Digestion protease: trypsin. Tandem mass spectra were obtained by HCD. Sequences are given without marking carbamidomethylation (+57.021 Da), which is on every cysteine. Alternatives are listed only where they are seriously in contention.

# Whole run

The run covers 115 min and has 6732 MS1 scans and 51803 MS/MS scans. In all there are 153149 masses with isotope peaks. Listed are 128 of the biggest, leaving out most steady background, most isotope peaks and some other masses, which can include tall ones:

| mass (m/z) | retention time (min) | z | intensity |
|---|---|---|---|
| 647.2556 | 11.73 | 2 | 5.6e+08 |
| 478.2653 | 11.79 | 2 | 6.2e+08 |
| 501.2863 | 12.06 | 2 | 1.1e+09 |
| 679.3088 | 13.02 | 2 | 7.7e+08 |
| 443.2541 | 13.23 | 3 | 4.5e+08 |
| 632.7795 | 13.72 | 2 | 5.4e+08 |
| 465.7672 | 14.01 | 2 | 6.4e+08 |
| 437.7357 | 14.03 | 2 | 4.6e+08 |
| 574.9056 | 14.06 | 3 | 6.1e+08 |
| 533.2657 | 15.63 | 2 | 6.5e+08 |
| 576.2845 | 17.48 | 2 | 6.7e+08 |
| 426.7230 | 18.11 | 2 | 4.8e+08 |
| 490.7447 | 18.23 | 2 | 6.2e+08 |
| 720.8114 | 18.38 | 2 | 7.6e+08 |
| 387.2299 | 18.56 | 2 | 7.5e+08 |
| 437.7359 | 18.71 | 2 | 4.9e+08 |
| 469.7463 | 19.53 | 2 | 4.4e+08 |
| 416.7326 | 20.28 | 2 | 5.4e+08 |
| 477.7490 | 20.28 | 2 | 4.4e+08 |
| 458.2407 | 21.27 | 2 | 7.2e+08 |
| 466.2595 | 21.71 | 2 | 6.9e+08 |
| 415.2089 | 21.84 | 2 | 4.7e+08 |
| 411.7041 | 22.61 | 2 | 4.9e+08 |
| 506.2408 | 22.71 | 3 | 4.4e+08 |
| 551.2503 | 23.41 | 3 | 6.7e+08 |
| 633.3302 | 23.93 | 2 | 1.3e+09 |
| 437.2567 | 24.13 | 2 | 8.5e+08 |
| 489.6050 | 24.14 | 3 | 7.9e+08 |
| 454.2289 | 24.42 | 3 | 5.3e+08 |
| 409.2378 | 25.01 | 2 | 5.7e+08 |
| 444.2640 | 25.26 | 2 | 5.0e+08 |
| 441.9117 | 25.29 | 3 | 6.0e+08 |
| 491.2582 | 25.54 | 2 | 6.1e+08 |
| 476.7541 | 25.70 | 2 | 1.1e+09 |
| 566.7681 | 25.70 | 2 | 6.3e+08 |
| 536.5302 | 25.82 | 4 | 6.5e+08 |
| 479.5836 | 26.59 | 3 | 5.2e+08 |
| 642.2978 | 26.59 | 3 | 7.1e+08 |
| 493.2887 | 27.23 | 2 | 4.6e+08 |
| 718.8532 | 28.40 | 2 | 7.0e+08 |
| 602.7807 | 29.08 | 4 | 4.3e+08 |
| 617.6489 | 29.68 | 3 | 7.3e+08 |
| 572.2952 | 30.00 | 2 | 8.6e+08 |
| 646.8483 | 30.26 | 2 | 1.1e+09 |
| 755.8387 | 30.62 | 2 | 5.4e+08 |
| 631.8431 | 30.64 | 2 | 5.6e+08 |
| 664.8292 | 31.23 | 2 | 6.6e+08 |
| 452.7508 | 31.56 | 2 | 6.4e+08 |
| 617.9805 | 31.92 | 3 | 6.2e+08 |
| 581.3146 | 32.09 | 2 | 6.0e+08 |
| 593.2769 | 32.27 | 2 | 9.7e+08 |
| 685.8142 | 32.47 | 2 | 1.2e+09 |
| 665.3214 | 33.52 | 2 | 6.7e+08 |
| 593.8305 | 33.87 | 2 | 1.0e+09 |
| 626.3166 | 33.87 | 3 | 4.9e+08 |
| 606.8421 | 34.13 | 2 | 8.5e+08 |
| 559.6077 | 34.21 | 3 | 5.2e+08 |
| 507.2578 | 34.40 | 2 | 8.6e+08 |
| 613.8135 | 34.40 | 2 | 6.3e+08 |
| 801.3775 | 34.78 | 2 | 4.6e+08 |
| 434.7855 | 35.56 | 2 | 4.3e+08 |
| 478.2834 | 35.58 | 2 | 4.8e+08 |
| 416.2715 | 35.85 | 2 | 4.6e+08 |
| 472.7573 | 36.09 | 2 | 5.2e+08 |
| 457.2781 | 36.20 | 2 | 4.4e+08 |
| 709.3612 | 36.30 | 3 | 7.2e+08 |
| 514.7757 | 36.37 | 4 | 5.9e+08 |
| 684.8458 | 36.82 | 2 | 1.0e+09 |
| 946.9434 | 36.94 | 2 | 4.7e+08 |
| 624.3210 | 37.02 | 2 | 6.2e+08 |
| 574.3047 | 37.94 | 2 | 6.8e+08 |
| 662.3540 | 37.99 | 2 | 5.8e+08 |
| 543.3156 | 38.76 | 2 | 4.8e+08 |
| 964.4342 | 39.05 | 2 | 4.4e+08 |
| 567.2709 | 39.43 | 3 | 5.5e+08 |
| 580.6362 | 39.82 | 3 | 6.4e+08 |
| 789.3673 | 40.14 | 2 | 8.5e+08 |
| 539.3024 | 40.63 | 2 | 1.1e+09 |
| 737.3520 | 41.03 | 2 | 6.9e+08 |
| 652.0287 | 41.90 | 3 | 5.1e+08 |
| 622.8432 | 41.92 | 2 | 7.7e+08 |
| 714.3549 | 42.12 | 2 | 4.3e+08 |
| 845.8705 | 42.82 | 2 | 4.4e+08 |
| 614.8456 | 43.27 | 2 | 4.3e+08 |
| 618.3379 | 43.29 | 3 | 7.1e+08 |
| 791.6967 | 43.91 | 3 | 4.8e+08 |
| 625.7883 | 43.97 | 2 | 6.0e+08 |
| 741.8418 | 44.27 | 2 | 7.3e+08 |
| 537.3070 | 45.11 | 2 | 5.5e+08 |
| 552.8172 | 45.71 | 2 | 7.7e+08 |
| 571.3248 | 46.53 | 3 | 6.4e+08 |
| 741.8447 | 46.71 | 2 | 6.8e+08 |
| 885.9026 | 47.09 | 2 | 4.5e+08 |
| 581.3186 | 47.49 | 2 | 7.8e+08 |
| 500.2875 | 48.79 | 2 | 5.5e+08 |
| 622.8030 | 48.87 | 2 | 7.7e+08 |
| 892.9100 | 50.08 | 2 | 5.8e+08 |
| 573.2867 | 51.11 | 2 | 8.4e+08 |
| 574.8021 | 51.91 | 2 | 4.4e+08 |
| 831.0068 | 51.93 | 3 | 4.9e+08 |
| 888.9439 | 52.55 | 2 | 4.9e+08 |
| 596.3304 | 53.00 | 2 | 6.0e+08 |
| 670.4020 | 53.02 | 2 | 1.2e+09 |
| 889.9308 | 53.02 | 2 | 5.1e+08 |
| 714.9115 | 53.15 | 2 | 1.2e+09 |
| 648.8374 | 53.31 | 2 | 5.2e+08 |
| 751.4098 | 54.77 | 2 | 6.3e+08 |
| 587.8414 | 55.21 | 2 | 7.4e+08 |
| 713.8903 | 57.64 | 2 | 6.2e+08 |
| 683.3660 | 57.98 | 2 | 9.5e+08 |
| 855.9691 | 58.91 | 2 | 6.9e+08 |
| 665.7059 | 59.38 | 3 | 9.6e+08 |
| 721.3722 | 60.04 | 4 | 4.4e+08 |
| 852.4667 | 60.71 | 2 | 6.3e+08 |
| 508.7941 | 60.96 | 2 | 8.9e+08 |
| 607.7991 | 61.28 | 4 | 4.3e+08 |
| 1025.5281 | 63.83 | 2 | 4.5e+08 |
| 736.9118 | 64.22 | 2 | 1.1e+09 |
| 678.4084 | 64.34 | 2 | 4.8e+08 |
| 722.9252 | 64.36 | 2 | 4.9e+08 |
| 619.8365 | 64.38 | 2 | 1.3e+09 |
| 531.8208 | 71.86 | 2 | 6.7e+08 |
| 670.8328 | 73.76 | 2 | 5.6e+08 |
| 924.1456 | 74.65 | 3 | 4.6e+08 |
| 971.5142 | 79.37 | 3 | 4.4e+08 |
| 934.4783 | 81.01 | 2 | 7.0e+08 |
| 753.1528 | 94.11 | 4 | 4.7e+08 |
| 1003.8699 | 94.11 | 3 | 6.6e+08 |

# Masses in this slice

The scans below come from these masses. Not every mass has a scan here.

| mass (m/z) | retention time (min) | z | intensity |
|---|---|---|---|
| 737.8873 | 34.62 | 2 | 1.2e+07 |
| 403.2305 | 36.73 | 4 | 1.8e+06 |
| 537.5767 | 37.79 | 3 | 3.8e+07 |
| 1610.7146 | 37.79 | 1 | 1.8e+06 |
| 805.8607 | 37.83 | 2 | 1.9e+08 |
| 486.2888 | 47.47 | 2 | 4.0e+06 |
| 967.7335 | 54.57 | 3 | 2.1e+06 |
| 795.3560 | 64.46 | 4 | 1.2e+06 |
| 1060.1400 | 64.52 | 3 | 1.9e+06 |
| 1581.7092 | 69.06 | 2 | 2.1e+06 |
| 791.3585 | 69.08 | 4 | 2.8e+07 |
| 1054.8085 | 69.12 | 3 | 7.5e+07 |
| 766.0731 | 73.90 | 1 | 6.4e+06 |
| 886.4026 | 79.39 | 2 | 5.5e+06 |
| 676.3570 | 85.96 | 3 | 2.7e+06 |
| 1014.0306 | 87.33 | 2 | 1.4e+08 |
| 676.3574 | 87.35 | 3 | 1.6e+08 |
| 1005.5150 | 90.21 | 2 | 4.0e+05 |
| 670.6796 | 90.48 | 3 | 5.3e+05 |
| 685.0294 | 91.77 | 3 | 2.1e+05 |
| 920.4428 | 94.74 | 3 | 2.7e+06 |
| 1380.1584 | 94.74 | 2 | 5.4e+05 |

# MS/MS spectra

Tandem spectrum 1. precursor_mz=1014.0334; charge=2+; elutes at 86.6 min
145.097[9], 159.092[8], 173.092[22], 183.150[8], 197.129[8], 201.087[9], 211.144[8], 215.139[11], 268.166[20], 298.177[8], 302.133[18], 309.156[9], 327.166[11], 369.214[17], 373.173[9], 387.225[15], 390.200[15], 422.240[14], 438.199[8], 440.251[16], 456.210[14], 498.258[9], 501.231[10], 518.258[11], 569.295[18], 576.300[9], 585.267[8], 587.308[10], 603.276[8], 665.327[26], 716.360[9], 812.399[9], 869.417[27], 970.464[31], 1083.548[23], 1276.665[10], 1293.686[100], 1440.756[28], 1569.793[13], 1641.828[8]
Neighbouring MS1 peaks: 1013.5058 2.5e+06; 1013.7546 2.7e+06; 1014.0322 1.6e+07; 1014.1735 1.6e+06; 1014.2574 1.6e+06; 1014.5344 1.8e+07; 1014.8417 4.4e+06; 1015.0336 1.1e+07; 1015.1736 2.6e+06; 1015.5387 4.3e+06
First choice: ATITAEFPILTGFFQNEK
Probability: 0.99
Peak assignments:
ion	m/z
a(2)	145.10
b(2)	173.09
internal-PI-CO	183.15
internal-TI-H2O	197.13
internal-AE	201.09
internal-PI	211.14
internal-TI	215.14
b(3)-H2O	268.17
internal-TAE	302.13
b(4)-H2O	369.21
y(3)-NH3	373.17
b(4)	387.23
y(3)	390.20
b(5)-H2O	440.25
y(4)-NH3	501.23
y(4)	518.26
b(6)-H2O	569.30
b(6)	587.31
y(5)	665.33
b(7)-H2O	716.36
y(6)	812.40
y(7)	869.42
y(8)	970.46
y(9)	1083.55
y(11)-NH3	1276.67
y(11)	1293.69
y(12)	1440.76
y(13)	1569.79

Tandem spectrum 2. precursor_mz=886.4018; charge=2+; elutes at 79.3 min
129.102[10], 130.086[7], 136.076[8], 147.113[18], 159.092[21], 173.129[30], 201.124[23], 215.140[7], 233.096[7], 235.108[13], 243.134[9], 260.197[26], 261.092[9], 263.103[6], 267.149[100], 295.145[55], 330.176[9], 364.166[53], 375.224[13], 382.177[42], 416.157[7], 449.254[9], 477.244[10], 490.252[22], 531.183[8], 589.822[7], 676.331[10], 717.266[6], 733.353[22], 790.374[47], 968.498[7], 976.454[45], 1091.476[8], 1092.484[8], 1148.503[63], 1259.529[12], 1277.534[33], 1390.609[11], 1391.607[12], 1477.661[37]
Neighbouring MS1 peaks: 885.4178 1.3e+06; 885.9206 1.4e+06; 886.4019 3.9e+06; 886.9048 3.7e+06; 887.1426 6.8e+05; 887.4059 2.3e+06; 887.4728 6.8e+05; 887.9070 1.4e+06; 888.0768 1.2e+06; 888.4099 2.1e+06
First choice: FFSLEGDWGGWDDLK
Probability: 0.99
Peak assignments:
ion	m/z
y(1)-H2O	129.10
y(1)-NH3	130.09
y(1)	147.11
imm W	159.09
internal-SL-CO	173.13
internal-SL	201.12
internal-LE-CO	215.14
internal-FS	235.11
internal-LE	243.13
y(2)	260.20
a(2)	267.15
b(2)	295.15
b(3)-H2O	364.17
y(3)	375.22
b(3)	382.18
internal-GDWG	416.16
y(4)	490.25
y(5)	676.33
y(6)	733.35
y(7)	790.37
y(8)	976.45
y(9)	1091.48
y(9) iso1	1092.48
y(10)	1148.50
y(11)-H2O	1259.53
y(11)	1277.53
y(13)	1477.66

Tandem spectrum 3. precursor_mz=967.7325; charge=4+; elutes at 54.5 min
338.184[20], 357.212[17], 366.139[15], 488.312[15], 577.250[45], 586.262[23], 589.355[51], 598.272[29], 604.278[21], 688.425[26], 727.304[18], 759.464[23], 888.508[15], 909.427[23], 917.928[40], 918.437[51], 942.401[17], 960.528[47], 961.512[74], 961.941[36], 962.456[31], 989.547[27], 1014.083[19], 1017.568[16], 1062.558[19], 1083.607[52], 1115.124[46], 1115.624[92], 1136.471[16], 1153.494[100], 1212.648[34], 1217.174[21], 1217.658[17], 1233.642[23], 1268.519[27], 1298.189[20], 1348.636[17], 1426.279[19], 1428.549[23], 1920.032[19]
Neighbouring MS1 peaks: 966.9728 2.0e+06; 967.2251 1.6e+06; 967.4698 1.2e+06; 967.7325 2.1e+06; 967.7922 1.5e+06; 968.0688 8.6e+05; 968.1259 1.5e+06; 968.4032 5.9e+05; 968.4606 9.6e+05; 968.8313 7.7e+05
First choice: not identified
Part of the spectrum fits: DISQDGTTYTYDLCDPNNTEMEYR (3+, m/z 967.74): y(2) 338.18, y(5) 727.30, y(7) 942.40, y(9) 1153.49, y(10) 1268.52, y(11) 1428.55

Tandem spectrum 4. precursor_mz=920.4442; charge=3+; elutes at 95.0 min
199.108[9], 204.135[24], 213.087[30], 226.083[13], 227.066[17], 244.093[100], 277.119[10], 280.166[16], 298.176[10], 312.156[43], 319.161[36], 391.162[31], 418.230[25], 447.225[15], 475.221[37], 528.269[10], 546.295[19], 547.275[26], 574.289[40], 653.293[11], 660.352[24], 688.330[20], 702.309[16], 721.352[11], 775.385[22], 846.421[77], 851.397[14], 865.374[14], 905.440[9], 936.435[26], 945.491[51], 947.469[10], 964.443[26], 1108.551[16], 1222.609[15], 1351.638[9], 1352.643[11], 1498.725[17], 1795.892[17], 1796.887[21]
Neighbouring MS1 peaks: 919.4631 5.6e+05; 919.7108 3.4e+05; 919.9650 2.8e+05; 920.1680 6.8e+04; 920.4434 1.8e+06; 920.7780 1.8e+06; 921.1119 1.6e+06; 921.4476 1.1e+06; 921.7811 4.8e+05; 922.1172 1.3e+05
First choice: DQFPDVYVPTVFENYVADIEVDGK
Probability: 0.99
Peak assignments:
ion	m/z
internal-PT	199.11
y(2)	204.14
internal-PD	213.09
b(2)-H2O	226.08
b(2)-NH3	227.07
b(2)	244.09
internal-FE	277.12
internal-VPT-H2O	280.17
internal-VPT	298.18
internal-PDV	312.16
y(3)	319.16
b(3)	391.16
y(4)	418.23
internal-PDVY	475.22
y(5)	547.28
internal-PDVYV	574.29
y(6)	660.35
internal-PTVFEN	688.33
b(6)	702.31
y(7)	775.39
y(8)	846.42
b(7)	865.37
y(9)	945.49
b(8)	964.44
y(10)	1108.55
y(11)	1222.61
y(12)	1351.64
y(12) iso1	1352.64
y(16)	1795.89
y(16) iso1	1796.89

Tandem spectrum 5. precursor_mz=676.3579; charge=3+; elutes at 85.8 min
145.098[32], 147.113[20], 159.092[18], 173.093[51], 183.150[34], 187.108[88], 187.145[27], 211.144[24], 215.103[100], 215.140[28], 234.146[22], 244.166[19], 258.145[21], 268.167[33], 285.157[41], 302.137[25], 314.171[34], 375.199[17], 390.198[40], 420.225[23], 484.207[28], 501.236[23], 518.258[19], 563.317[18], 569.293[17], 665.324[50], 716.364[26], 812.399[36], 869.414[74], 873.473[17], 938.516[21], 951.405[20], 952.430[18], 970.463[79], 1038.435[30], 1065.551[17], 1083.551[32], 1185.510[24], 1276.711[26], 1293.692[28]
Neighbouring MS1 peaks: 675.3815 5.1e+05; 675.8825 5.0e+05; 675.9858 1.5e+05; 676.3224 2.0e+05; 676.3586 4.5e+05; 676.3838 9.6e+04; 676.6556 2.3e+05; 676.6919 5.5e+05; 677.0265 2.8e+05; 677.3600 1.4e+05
Same neutral mass as scan 1, in a different charge state. Shared peaks include scan 1's y(3), y(4), y(5), y(6), y(7), y(8), y(9) and y(11).
First choice: ATITAEFPILTGFFQNEK
Probability: 0.99
Peak assignments:
ion	m/z
a(2)	145.10
y(1)	147.11
b(2)	173.09
internal-PI-CO	183.15
internal-TI-CO	187.15
internal-PI	211.14
internal-TI	215.14
y(2)-H2O	258.15
b(3)-H2O	268.17
internal-TAE	302.14
y(3)	390.20
y(4)-NH3	501.24
y(4)	518.26
b(6)-H2O	569.29
y(5)	665.32
b(7)-H2O	716.36
y(6)	812.40
y(7)	869.41
y(8)	970.46
y(9)-H2O	1065.55
y(9)	1083.55
y(11)	1293.69

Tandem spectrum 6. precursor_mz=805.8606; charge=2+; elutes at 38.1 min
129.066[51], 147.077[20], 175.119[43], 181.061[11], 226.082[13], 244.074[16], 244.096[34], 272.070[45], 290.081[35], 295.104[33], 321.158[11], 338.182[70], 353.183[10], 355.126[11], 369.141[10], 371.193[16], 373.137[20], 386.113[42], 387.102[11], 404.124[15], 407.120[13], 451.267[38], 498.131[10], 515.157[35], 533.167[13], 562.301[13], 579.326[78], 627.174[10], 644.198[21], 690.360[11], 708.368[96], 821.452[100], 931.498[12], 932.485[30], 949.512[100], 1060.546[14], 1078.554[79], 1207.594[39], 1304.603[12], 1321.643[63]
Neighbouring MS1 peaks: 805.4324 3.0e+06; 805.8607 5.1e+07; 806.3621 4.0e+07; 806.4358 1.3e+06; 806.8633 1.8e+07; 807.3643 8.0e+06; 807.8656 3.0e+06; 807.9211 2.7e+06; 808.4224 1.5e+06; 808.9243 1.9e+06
First choice: ECNEEQLEQIYR
Probability: 0.99
Peak assignments:
ion	m/z
y(1)	175.12
b(2)-H2O	272.07
b(2)	290.08
y(2)-NH3	321.16
y(2)	338.18
internal-EQL-H2O	353.18
internal-NEE-H2O	355.13
internal-EQL	371.19
internal-NEE	373.14
b(3)-H2O	386.11
b(3)	404.12
y(3)	451.27
b(4)-H2O	515.16
b(4)	533.17
y(4)-NH3	562.30
y(4)	579.33
b(5)-H2O	644.20
y(5)-H2O	690.36
y(5)	708.37
y(6)	821.45
y(7)-H2O	931.50
y(7)-NH3	932.49
y(7)	949.51
y(8)-H2O	1060.55
y(8)	1078.55
y(9)	1207.59
y(10)-NH3	1304.60
y(10)	1321.64

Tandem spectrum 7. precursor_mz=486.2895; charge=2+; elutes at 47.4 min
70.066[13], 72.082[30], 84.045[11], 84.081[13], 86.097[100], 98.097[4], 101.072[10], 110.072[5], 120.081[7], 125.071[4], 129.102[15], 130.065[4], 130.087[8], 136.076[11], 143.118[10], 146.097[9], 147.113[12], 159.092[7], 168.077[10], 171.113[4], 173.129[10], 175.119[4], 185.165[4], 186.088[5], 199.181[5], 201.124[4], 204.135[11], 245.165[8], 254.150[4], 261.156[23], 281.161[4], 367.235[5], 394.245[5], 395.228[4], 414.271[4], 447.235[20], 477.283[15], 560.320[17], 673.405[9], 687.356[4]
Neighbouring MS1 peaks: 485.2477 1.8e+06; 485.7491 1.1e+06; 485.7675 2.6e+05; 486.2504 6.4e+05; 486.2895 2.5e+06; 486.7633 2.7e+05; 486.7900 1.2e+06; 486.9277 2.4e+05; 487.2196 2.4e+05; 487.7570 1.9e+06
First choice: QGIILWGGK
Probability: 0.99
Peak assignments:
ion	m/z
imm Q-NH3	84.05
imm K-NH3	84.08
imm L/I	86.10
a(1)	101.07
y(1)-H2O	129.10
y(1)-NH3	130.09
internal-GI-CO	143.12
y(1)	147.11
imm W	159.09
b(2)-H2O	168.08
internal-GI	171.11
b(2)	186.09
y(2)	204.14
y(3)	261.16
b(3)-H2O	281.16
b(4)-H2O	394.25
b(4)-NH3	395.23
y(4)	447.24
precursor-H2O++	477.28
y(5)	560.32
y(6)	673.41

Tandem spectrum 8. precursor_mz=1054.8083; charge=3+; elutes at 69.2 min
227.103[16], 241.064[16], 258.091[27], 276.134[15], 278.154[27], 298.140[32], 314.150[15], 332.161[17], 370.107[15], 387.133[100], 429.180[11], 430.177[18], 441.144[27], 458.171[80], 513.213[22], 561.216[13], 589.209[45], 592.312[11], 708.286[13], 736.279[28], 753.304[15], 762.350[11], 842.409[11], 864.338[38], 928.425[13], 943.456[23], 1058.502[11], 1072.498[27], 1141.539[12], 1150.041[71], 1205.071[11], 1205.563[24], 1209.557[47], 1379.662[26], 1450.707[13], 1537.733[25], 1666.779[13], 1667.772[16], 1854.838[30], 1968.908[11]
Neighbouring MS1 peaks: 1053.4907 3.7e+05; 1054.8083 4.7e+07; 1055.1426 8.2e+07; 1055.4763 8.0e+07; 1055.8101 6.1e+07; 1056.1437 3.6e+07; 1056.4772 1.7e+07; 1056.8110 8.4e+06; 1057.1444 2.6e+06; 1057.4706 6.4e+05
First choice: CPEAMFQPSFLGMESAGIHETSYNSIMK
Probability: 0.99
Peak assignments:
ion	m/z
internal-PE	227.10
b(2)	258.09
internal-FQ	276.13
y(2)	278.15
internal-PEA	298.14
internal-PSF-H2O	314.15
internal-PSF	332.16
b(3)	387.13
internal-PEAM	429.18
a(4)	430.18
b(4)	458.17
a(5)	561.22
b(5)	589.21
y(5)	592.31
a(6)	708.29
b(6)	736.28
y(7)	842.41
b(7)	864.34
y(8)	943.46
y(9)	1072.50
y(21)++	1150.04
y(22)-H2O++	1205.07
y(22)-NH3++	1205.56
y(10)	1209.56
y(12)	1379.66
y(13)	1450.71
y(14)	1537.73
y(15)	1666.78
y(15) iso1	1667.77
y(17)	1854.84

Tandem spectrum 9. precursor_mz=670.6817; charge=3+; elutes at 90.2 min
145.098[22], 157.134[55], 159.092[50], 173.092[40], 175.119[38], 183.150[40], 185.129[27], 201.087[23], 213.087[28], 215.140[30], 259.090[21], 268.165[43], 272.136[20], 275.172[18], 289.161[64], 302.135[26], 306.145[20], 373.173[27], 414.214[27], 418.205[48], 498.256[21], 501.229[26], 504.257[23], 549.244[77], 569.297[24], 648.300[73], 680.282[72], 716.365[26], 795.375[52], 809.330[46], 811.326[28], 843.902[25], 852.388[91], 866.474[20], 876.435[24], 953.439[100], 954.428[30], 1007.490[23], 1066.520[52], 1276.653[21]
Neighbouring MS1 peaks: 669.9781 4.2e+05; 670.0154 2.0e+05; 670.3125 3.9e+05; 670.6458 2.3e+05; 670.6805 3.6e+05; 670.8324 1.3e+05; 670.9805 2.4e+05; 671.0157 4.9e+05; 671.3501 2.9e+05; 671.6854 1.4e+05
Against scan 5, the neutral mass is about 17.03 Da lighter. Recurring here: that scan's b(2). Moved by the same mass: scan 5's y(3) to 373.17, y(4) to 501.23, y(5) to 648.30, y(6) to 795.38, y(7) to 852.39.
First choice: ATITAEFPILTGFFQN(-nh3)EK
Probability: 0.65
Other possibilities: ATITAEFPILTGFFQ(-nh3)NEK (0.05)
Peak assignments (top candidate):
ion	m/z
a(2)	145.10
b(2)	173.09
b(3)-H2O	268.17
internal-TAE	302.14
internal-TGF	306.15
y(3)	373.17
y(4)	501.23
b(6)-H2O	569.30
y(5)	648.30
b(7)-H2O	716.37
y(6)	795.38
y(7)	852.39
y(8)	953.44
y(9)	1066.52
y(11)	1276.65

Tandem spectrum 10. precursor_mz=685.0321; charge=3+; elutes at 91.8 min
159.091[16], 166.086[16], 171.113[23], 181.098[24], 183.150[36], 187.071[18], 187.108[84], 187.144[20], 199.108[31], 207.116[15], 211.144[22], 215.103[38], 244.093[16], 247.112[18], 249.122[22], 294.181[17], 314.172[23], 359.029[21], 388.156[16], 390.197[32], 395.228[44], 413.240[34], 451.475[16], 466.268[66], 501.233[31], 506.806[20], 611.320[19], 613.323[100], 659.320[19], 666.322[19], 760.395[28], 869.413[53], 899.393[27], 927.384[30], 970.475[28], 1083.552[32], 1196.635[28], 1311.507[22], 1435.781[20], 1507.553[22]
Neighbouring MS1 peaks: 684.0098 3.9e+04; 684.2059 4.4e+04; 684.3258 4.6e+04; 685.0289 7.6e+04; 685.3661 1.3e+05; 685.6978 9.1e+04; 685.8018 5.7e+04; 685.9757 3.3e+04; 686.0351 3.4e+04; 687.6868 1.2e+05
Relative to scan 1, this peptide measures about 26.02 Da heavier. Shared peaks include that scan's y(3), y(7), y(8) and y(9). Moved by the same mass: that scan's b(4) to 413.24, b(6) to 613.32.
First choice: (+26)-ATITAEFPILTGFFQNEK
Probability: 0.90
Peak assignments:
ion	m/z
a(2)	171.11
b(2)-H2O	181.10
internal-PI-CO	183.15
b(2)	199.11
internal-PI	211.14
internal-NE	244.09
b(3)-H2O	294.18
y(3)	390.20
b(4)-H2O	395.23
b(4)	413.24
b(5)-H2O	466.27
y(4)-NH3	501.23
b(6)	613.32
b(7)	760.40
y(7)	869.41
y(8)	970.48
y(9)	1083.55
y(10)	1196.64

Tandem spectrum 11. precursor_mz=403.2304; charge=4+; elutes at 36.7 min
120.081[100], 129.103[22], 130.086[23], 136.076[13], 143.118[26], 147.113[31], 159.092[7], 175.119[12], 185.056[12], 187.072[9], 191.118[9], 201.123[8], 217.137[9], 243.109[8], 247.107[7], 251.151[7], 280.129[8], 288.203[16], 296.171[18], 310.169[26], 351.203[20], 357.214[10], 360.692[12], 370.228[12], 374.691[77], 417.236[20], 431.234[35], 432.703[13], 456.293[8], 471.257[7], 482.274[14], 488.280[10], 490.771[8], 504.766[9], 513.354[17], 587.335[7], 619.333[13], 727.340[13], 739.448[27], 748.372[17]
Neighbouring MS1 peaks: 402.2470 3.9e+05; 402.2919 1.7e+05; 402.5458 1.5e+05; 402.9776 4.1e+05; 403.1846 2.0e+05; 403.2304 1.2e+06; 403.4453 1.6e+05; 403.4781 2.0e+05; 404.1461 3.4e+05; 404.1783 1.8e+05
First choice: DRPIHEIFLNQVK isolated at M+1
Probability: 0.99
Peak assignments:
ion	m/z
imm F	120.08
y(1)-H2O	129.10
y(1)-NH3	130.09
y(1)	147.11
internal-NQ	243.11
internal-IH	251.15
b(5)++	310.17
y(3)-NH3	357.21
b(6)++	374.69
b(7)++	431.23
y(4)-NH3	471.26
b(4)	482.27
y(4)	488.28
b(8)++	504.77
b(5)	619.33
b(6)	748.37

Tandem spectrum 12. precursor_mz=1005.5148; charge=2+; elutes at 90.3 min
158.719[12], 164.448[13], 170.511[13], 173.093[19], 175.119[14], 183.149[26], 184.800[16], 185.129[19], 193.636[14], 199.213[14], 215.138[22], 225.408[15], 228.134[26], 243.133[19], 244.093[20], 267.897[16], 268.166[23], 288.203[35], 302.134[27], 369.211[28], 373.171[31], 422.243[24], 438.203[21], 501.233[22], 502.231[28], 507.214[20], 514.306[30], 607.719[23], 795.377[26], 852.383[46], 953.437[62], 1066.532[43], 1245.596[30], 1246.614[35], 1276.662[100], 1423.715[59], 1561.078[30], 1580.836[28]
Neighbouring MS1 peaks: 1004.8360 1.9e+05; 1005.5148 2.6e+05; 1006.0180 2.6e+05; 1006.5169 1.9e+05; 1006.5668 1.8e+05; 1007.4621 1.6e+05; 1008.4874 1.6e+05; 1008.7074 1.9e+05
Against scan 5, the neutral mass is about 17.04 Da lighter. The peaks in common include that scan's b(2). Shifted by that mass: scan 5's y(3) to 373.17, y(4) to 501.23, y(6) to 795.38, y(7) to 852.38, y(8) to 953.44.
First choice: ATITAEFPILTGFFQN(-nh3)EK
Probability: 0.70
Peak assignments:
ion	m/z
b(2)	173.09
internal-TI	215.14
b(3)-H2O	268.17
internal-TAE	302.13
b(4)-H2O	369.21
y(3)	373.17
y(4)	501.23
y(6)	795.38
y(7)	852.38
y(8)	953.44
y(9)	1066.53
y(11)	1276.66
y(12)	1423.72

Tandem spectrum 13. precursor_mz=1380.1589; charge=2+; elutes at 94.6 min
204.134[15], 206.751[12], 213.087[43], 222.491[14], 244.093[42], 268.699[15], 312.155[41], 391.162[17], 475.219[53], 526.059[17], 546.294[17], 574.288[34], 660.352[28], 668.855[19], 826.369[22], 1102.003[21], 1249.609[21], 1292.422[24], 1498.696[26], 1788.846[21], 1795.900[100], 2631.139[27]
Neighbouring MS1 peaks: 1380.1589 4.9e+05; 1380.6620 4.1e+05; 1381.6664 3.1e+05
The same neutral mass as scan 4, in a different charge state and at about the same time. The peaks in common include scan 4's b(2), b(3), y(2), y(6) and y(16).
First choice: DQFPDVYVPTVFENYVADIEVDGK
Probability: 0.90
Peak assignments:
ion	m/z
y(2)	204.13
b(2)	244.09
internal-PDV	312.16
b(3)	391.16
internal-PDVY	475.22
internal-PDVYV	574.29
y(6)	660.35
y(22)-H2O++	1249.61
y(13)	1498.70
y(16)	1795.90

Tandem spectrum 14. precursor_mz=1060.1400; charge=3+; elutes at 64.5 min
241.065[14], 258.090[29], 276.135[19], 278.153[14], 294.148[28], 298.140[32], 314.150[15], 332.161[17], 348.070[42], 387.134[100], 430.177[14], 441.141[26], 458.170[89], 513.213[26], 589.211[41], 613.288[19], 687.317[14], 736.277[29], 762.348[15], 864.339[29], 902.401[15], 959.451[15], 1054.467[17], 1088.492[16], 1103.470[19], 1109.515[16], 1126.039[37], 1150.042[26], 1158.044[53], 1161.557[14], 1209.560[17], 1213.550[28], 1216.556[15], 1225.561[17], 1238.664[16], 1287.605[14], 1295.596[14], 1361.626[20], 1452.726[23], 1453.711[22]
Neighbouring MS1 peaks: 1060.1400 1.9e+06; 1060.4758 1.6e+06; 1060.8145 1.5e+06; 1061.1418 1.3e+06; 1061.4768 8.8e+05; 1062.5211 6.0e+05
Against scan 8, this peptide measures about 16.00 Da heavier. The peaks in common include that scan's b(2), b(3), b(4), b(5), b(6) and b(7). Shifted by that mass, divided by the ion's charge: that scan's y(2) to 294.15, y(8) to 959.45, y(9) to 1088.49, y(10) to 1225.56, y(21)++ to 1158.04.
First choice: CPEAMFQPSFLGMESAGIHETSYNSIM(ox)K
Probability: 0.90
Peak assignments:
ion	m/z
b(2)	258.09
y(2)-H2O	276.14
y(2)	294.15
internal-PEA	298.14
internal-PSF-H2O	314.15
internal-PSF	332.16
b(3)	387.13
a(4)	430.18
b(4)	458.17
b(5)	589.21
y(10)++	613.29
b(6)	736.28
b(7)	864.34
y(8)	959.45
precursor-NH3+++	1054.47
y(9)	1088.49
y(20)++	1109.52
y(21)-CH4SO++	1126.04
y(21)++	1158.04
y(10)-CH4SO	1161.56
y(22)-NH3++	1213.55
y(10)	1225.56
y(23)++	1295.60

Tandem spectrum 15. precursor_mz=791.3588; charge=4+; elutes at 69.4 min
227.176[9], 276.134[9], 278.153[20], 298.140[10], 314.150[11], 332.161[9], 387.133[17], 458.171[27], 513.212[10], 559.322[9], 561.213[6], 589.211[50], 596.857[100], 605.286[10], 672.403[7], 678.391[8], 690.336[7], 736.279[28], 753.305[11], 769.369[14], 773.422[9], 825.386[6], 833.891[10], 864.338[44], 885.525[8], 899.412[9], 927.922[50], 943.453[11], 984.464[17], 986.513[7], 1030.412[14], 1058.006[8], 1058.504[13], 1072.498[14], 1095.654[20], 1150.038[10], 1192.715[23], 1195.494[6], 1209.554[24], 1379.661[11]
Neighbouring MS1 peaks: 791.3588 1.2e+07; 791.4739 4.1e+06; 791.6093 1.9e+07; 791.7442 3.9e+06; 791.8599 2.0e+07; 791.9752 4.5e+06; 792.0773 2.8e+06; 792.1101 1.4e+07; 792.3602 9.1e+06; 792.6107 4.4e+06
The same neutral mass as scan 8, in a different charge state and at about the same time. The peaks in common include scan 8's b(6), b(7), y(2), y(8), y(9), y(10), y(12) and y(21)++.
First choice: CPEAMFQPSFLGMESAGIHETSYNSIMK
Probability: 0.99
Peak assignments:
ion	m/z
internal-FQ	276.13
y(2)	278.15
internal-PEA	298.14
internal-PSF-H2O	314.15
internal-PSF	332.16
b(3)	387.13
b(4)	458.17
a(5)	561.21
b(5)	589.21
y(10)++	605.29
y(12)++	690.34
b(6)	736.28
y(14)++	769.37
y(7)-NH3	825.39
y(15)++	833.89
b(7)	864.34
y(16)++	899.41
y(17)++	927.92
y(8)	943.45
y(18)++	984.46
b(9)-H2O	1030.41
y(19)++	1058.01
y(19)++ iso1	1058.50
y(9)	1072.50
y(21)++	1150.04
b(10)	1195.49
y(10)	1209.55
y(12)	1379.66

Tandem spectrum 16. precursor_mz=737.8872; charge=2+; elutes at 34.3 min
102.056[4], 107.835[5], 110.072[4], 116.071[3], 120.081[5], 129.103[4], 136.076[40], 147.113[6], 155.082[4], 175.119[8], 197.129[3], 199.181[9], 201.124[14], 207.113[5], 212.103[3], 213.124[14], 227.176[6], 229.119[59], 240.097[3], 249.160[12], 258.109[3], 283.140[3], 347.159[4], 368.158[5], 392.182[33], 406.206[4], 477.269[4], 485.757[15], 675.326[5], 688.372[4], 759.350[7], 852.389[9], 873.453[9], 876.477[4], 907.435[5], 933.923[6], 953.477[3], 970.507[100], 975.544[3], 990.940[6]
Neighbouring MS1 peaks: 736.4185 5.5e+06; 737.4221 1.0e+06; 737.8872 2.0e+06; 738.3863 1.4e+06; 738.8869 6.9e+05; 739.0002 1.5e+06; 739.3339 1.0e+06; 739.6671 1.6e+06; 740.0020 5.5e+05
First choice: VEYIPGGAAQNSLR
Probability: 0.90
Peak assignments:
ion	m/z
imm E	102.06
imm Y	136.08
internal-PG	155.08
y(1)	175.12
a(2)	201.12
internal-PGG	212.10
b(2)	229.12
internal-PGGA	283.14
b(3)	392.18
y(10)++	485.76
y(6)	688.37
y(9)	873.45
y(10)-NH3	953.48
y(10)	970.51

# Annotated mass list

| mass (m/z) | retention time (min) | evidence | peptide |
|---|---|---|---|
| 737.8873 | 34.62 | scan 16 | VEYIPGGAAQNSLR |
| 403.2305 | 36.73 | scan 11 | DRPIHEIFLNQVK isolated at M+1 |
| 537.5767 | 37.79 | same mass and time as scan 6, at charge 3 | ECNEEQLEQIYR |
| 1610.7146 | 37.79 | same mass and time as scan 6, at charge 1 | ECNEEQLEQIYR |
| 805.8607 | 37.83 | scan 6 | ECNEEQLEQIYR |
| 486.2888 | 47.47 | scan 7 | QGIILWGGK |
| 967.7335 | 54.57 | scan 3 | unlabelled |
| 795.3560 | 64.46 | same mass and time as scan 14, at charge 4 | CPEAMFQPSFLGMESAGIHETSYNSIM(ox)K |
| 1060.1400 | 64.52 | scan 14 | CPEAMFQPSFLGMESAGIHETSYNSIM(ox)K |
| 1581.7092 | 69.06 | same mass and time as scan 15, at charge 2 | CPEAMFQPSFLGMESAGIHETSYNSIMK |
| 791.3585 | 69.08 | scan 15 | CPEAMFQPSFLGMESAGIHETSYNSIMK |
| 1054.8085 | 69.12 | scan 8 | CPEAMFQPSFLGMESAGIHETSYNSIMK |
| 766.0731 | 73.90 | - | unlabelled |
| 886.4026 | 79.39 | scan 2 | FFSLEGDWGGWDDLK |
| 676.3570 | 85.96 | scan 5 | ATITAEFPILTGFFQNEK |
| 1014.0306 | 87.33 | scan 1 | ATITAEFPILTGFFQNEK |
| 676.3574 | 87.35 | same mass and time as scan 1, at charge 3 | ATITAEFPILTGFFQNEK |
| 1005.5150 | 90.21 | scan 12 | ATITAEFPILTGFFQN(-nh3)EK (uncertain) |
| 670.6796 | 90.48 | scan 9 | ATITAEFPILTGFFQN(-nh3)EK (uncertain) |
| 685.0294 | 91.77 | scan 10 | (+26)-ATITAEFPILTGFFQNEK |
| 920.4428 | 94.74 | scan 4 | DQFPDVYVPTVFENYVADIEVDGK |
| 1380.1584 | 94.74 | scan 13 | DQFPDVYVPTVFENYVADIEVDGK |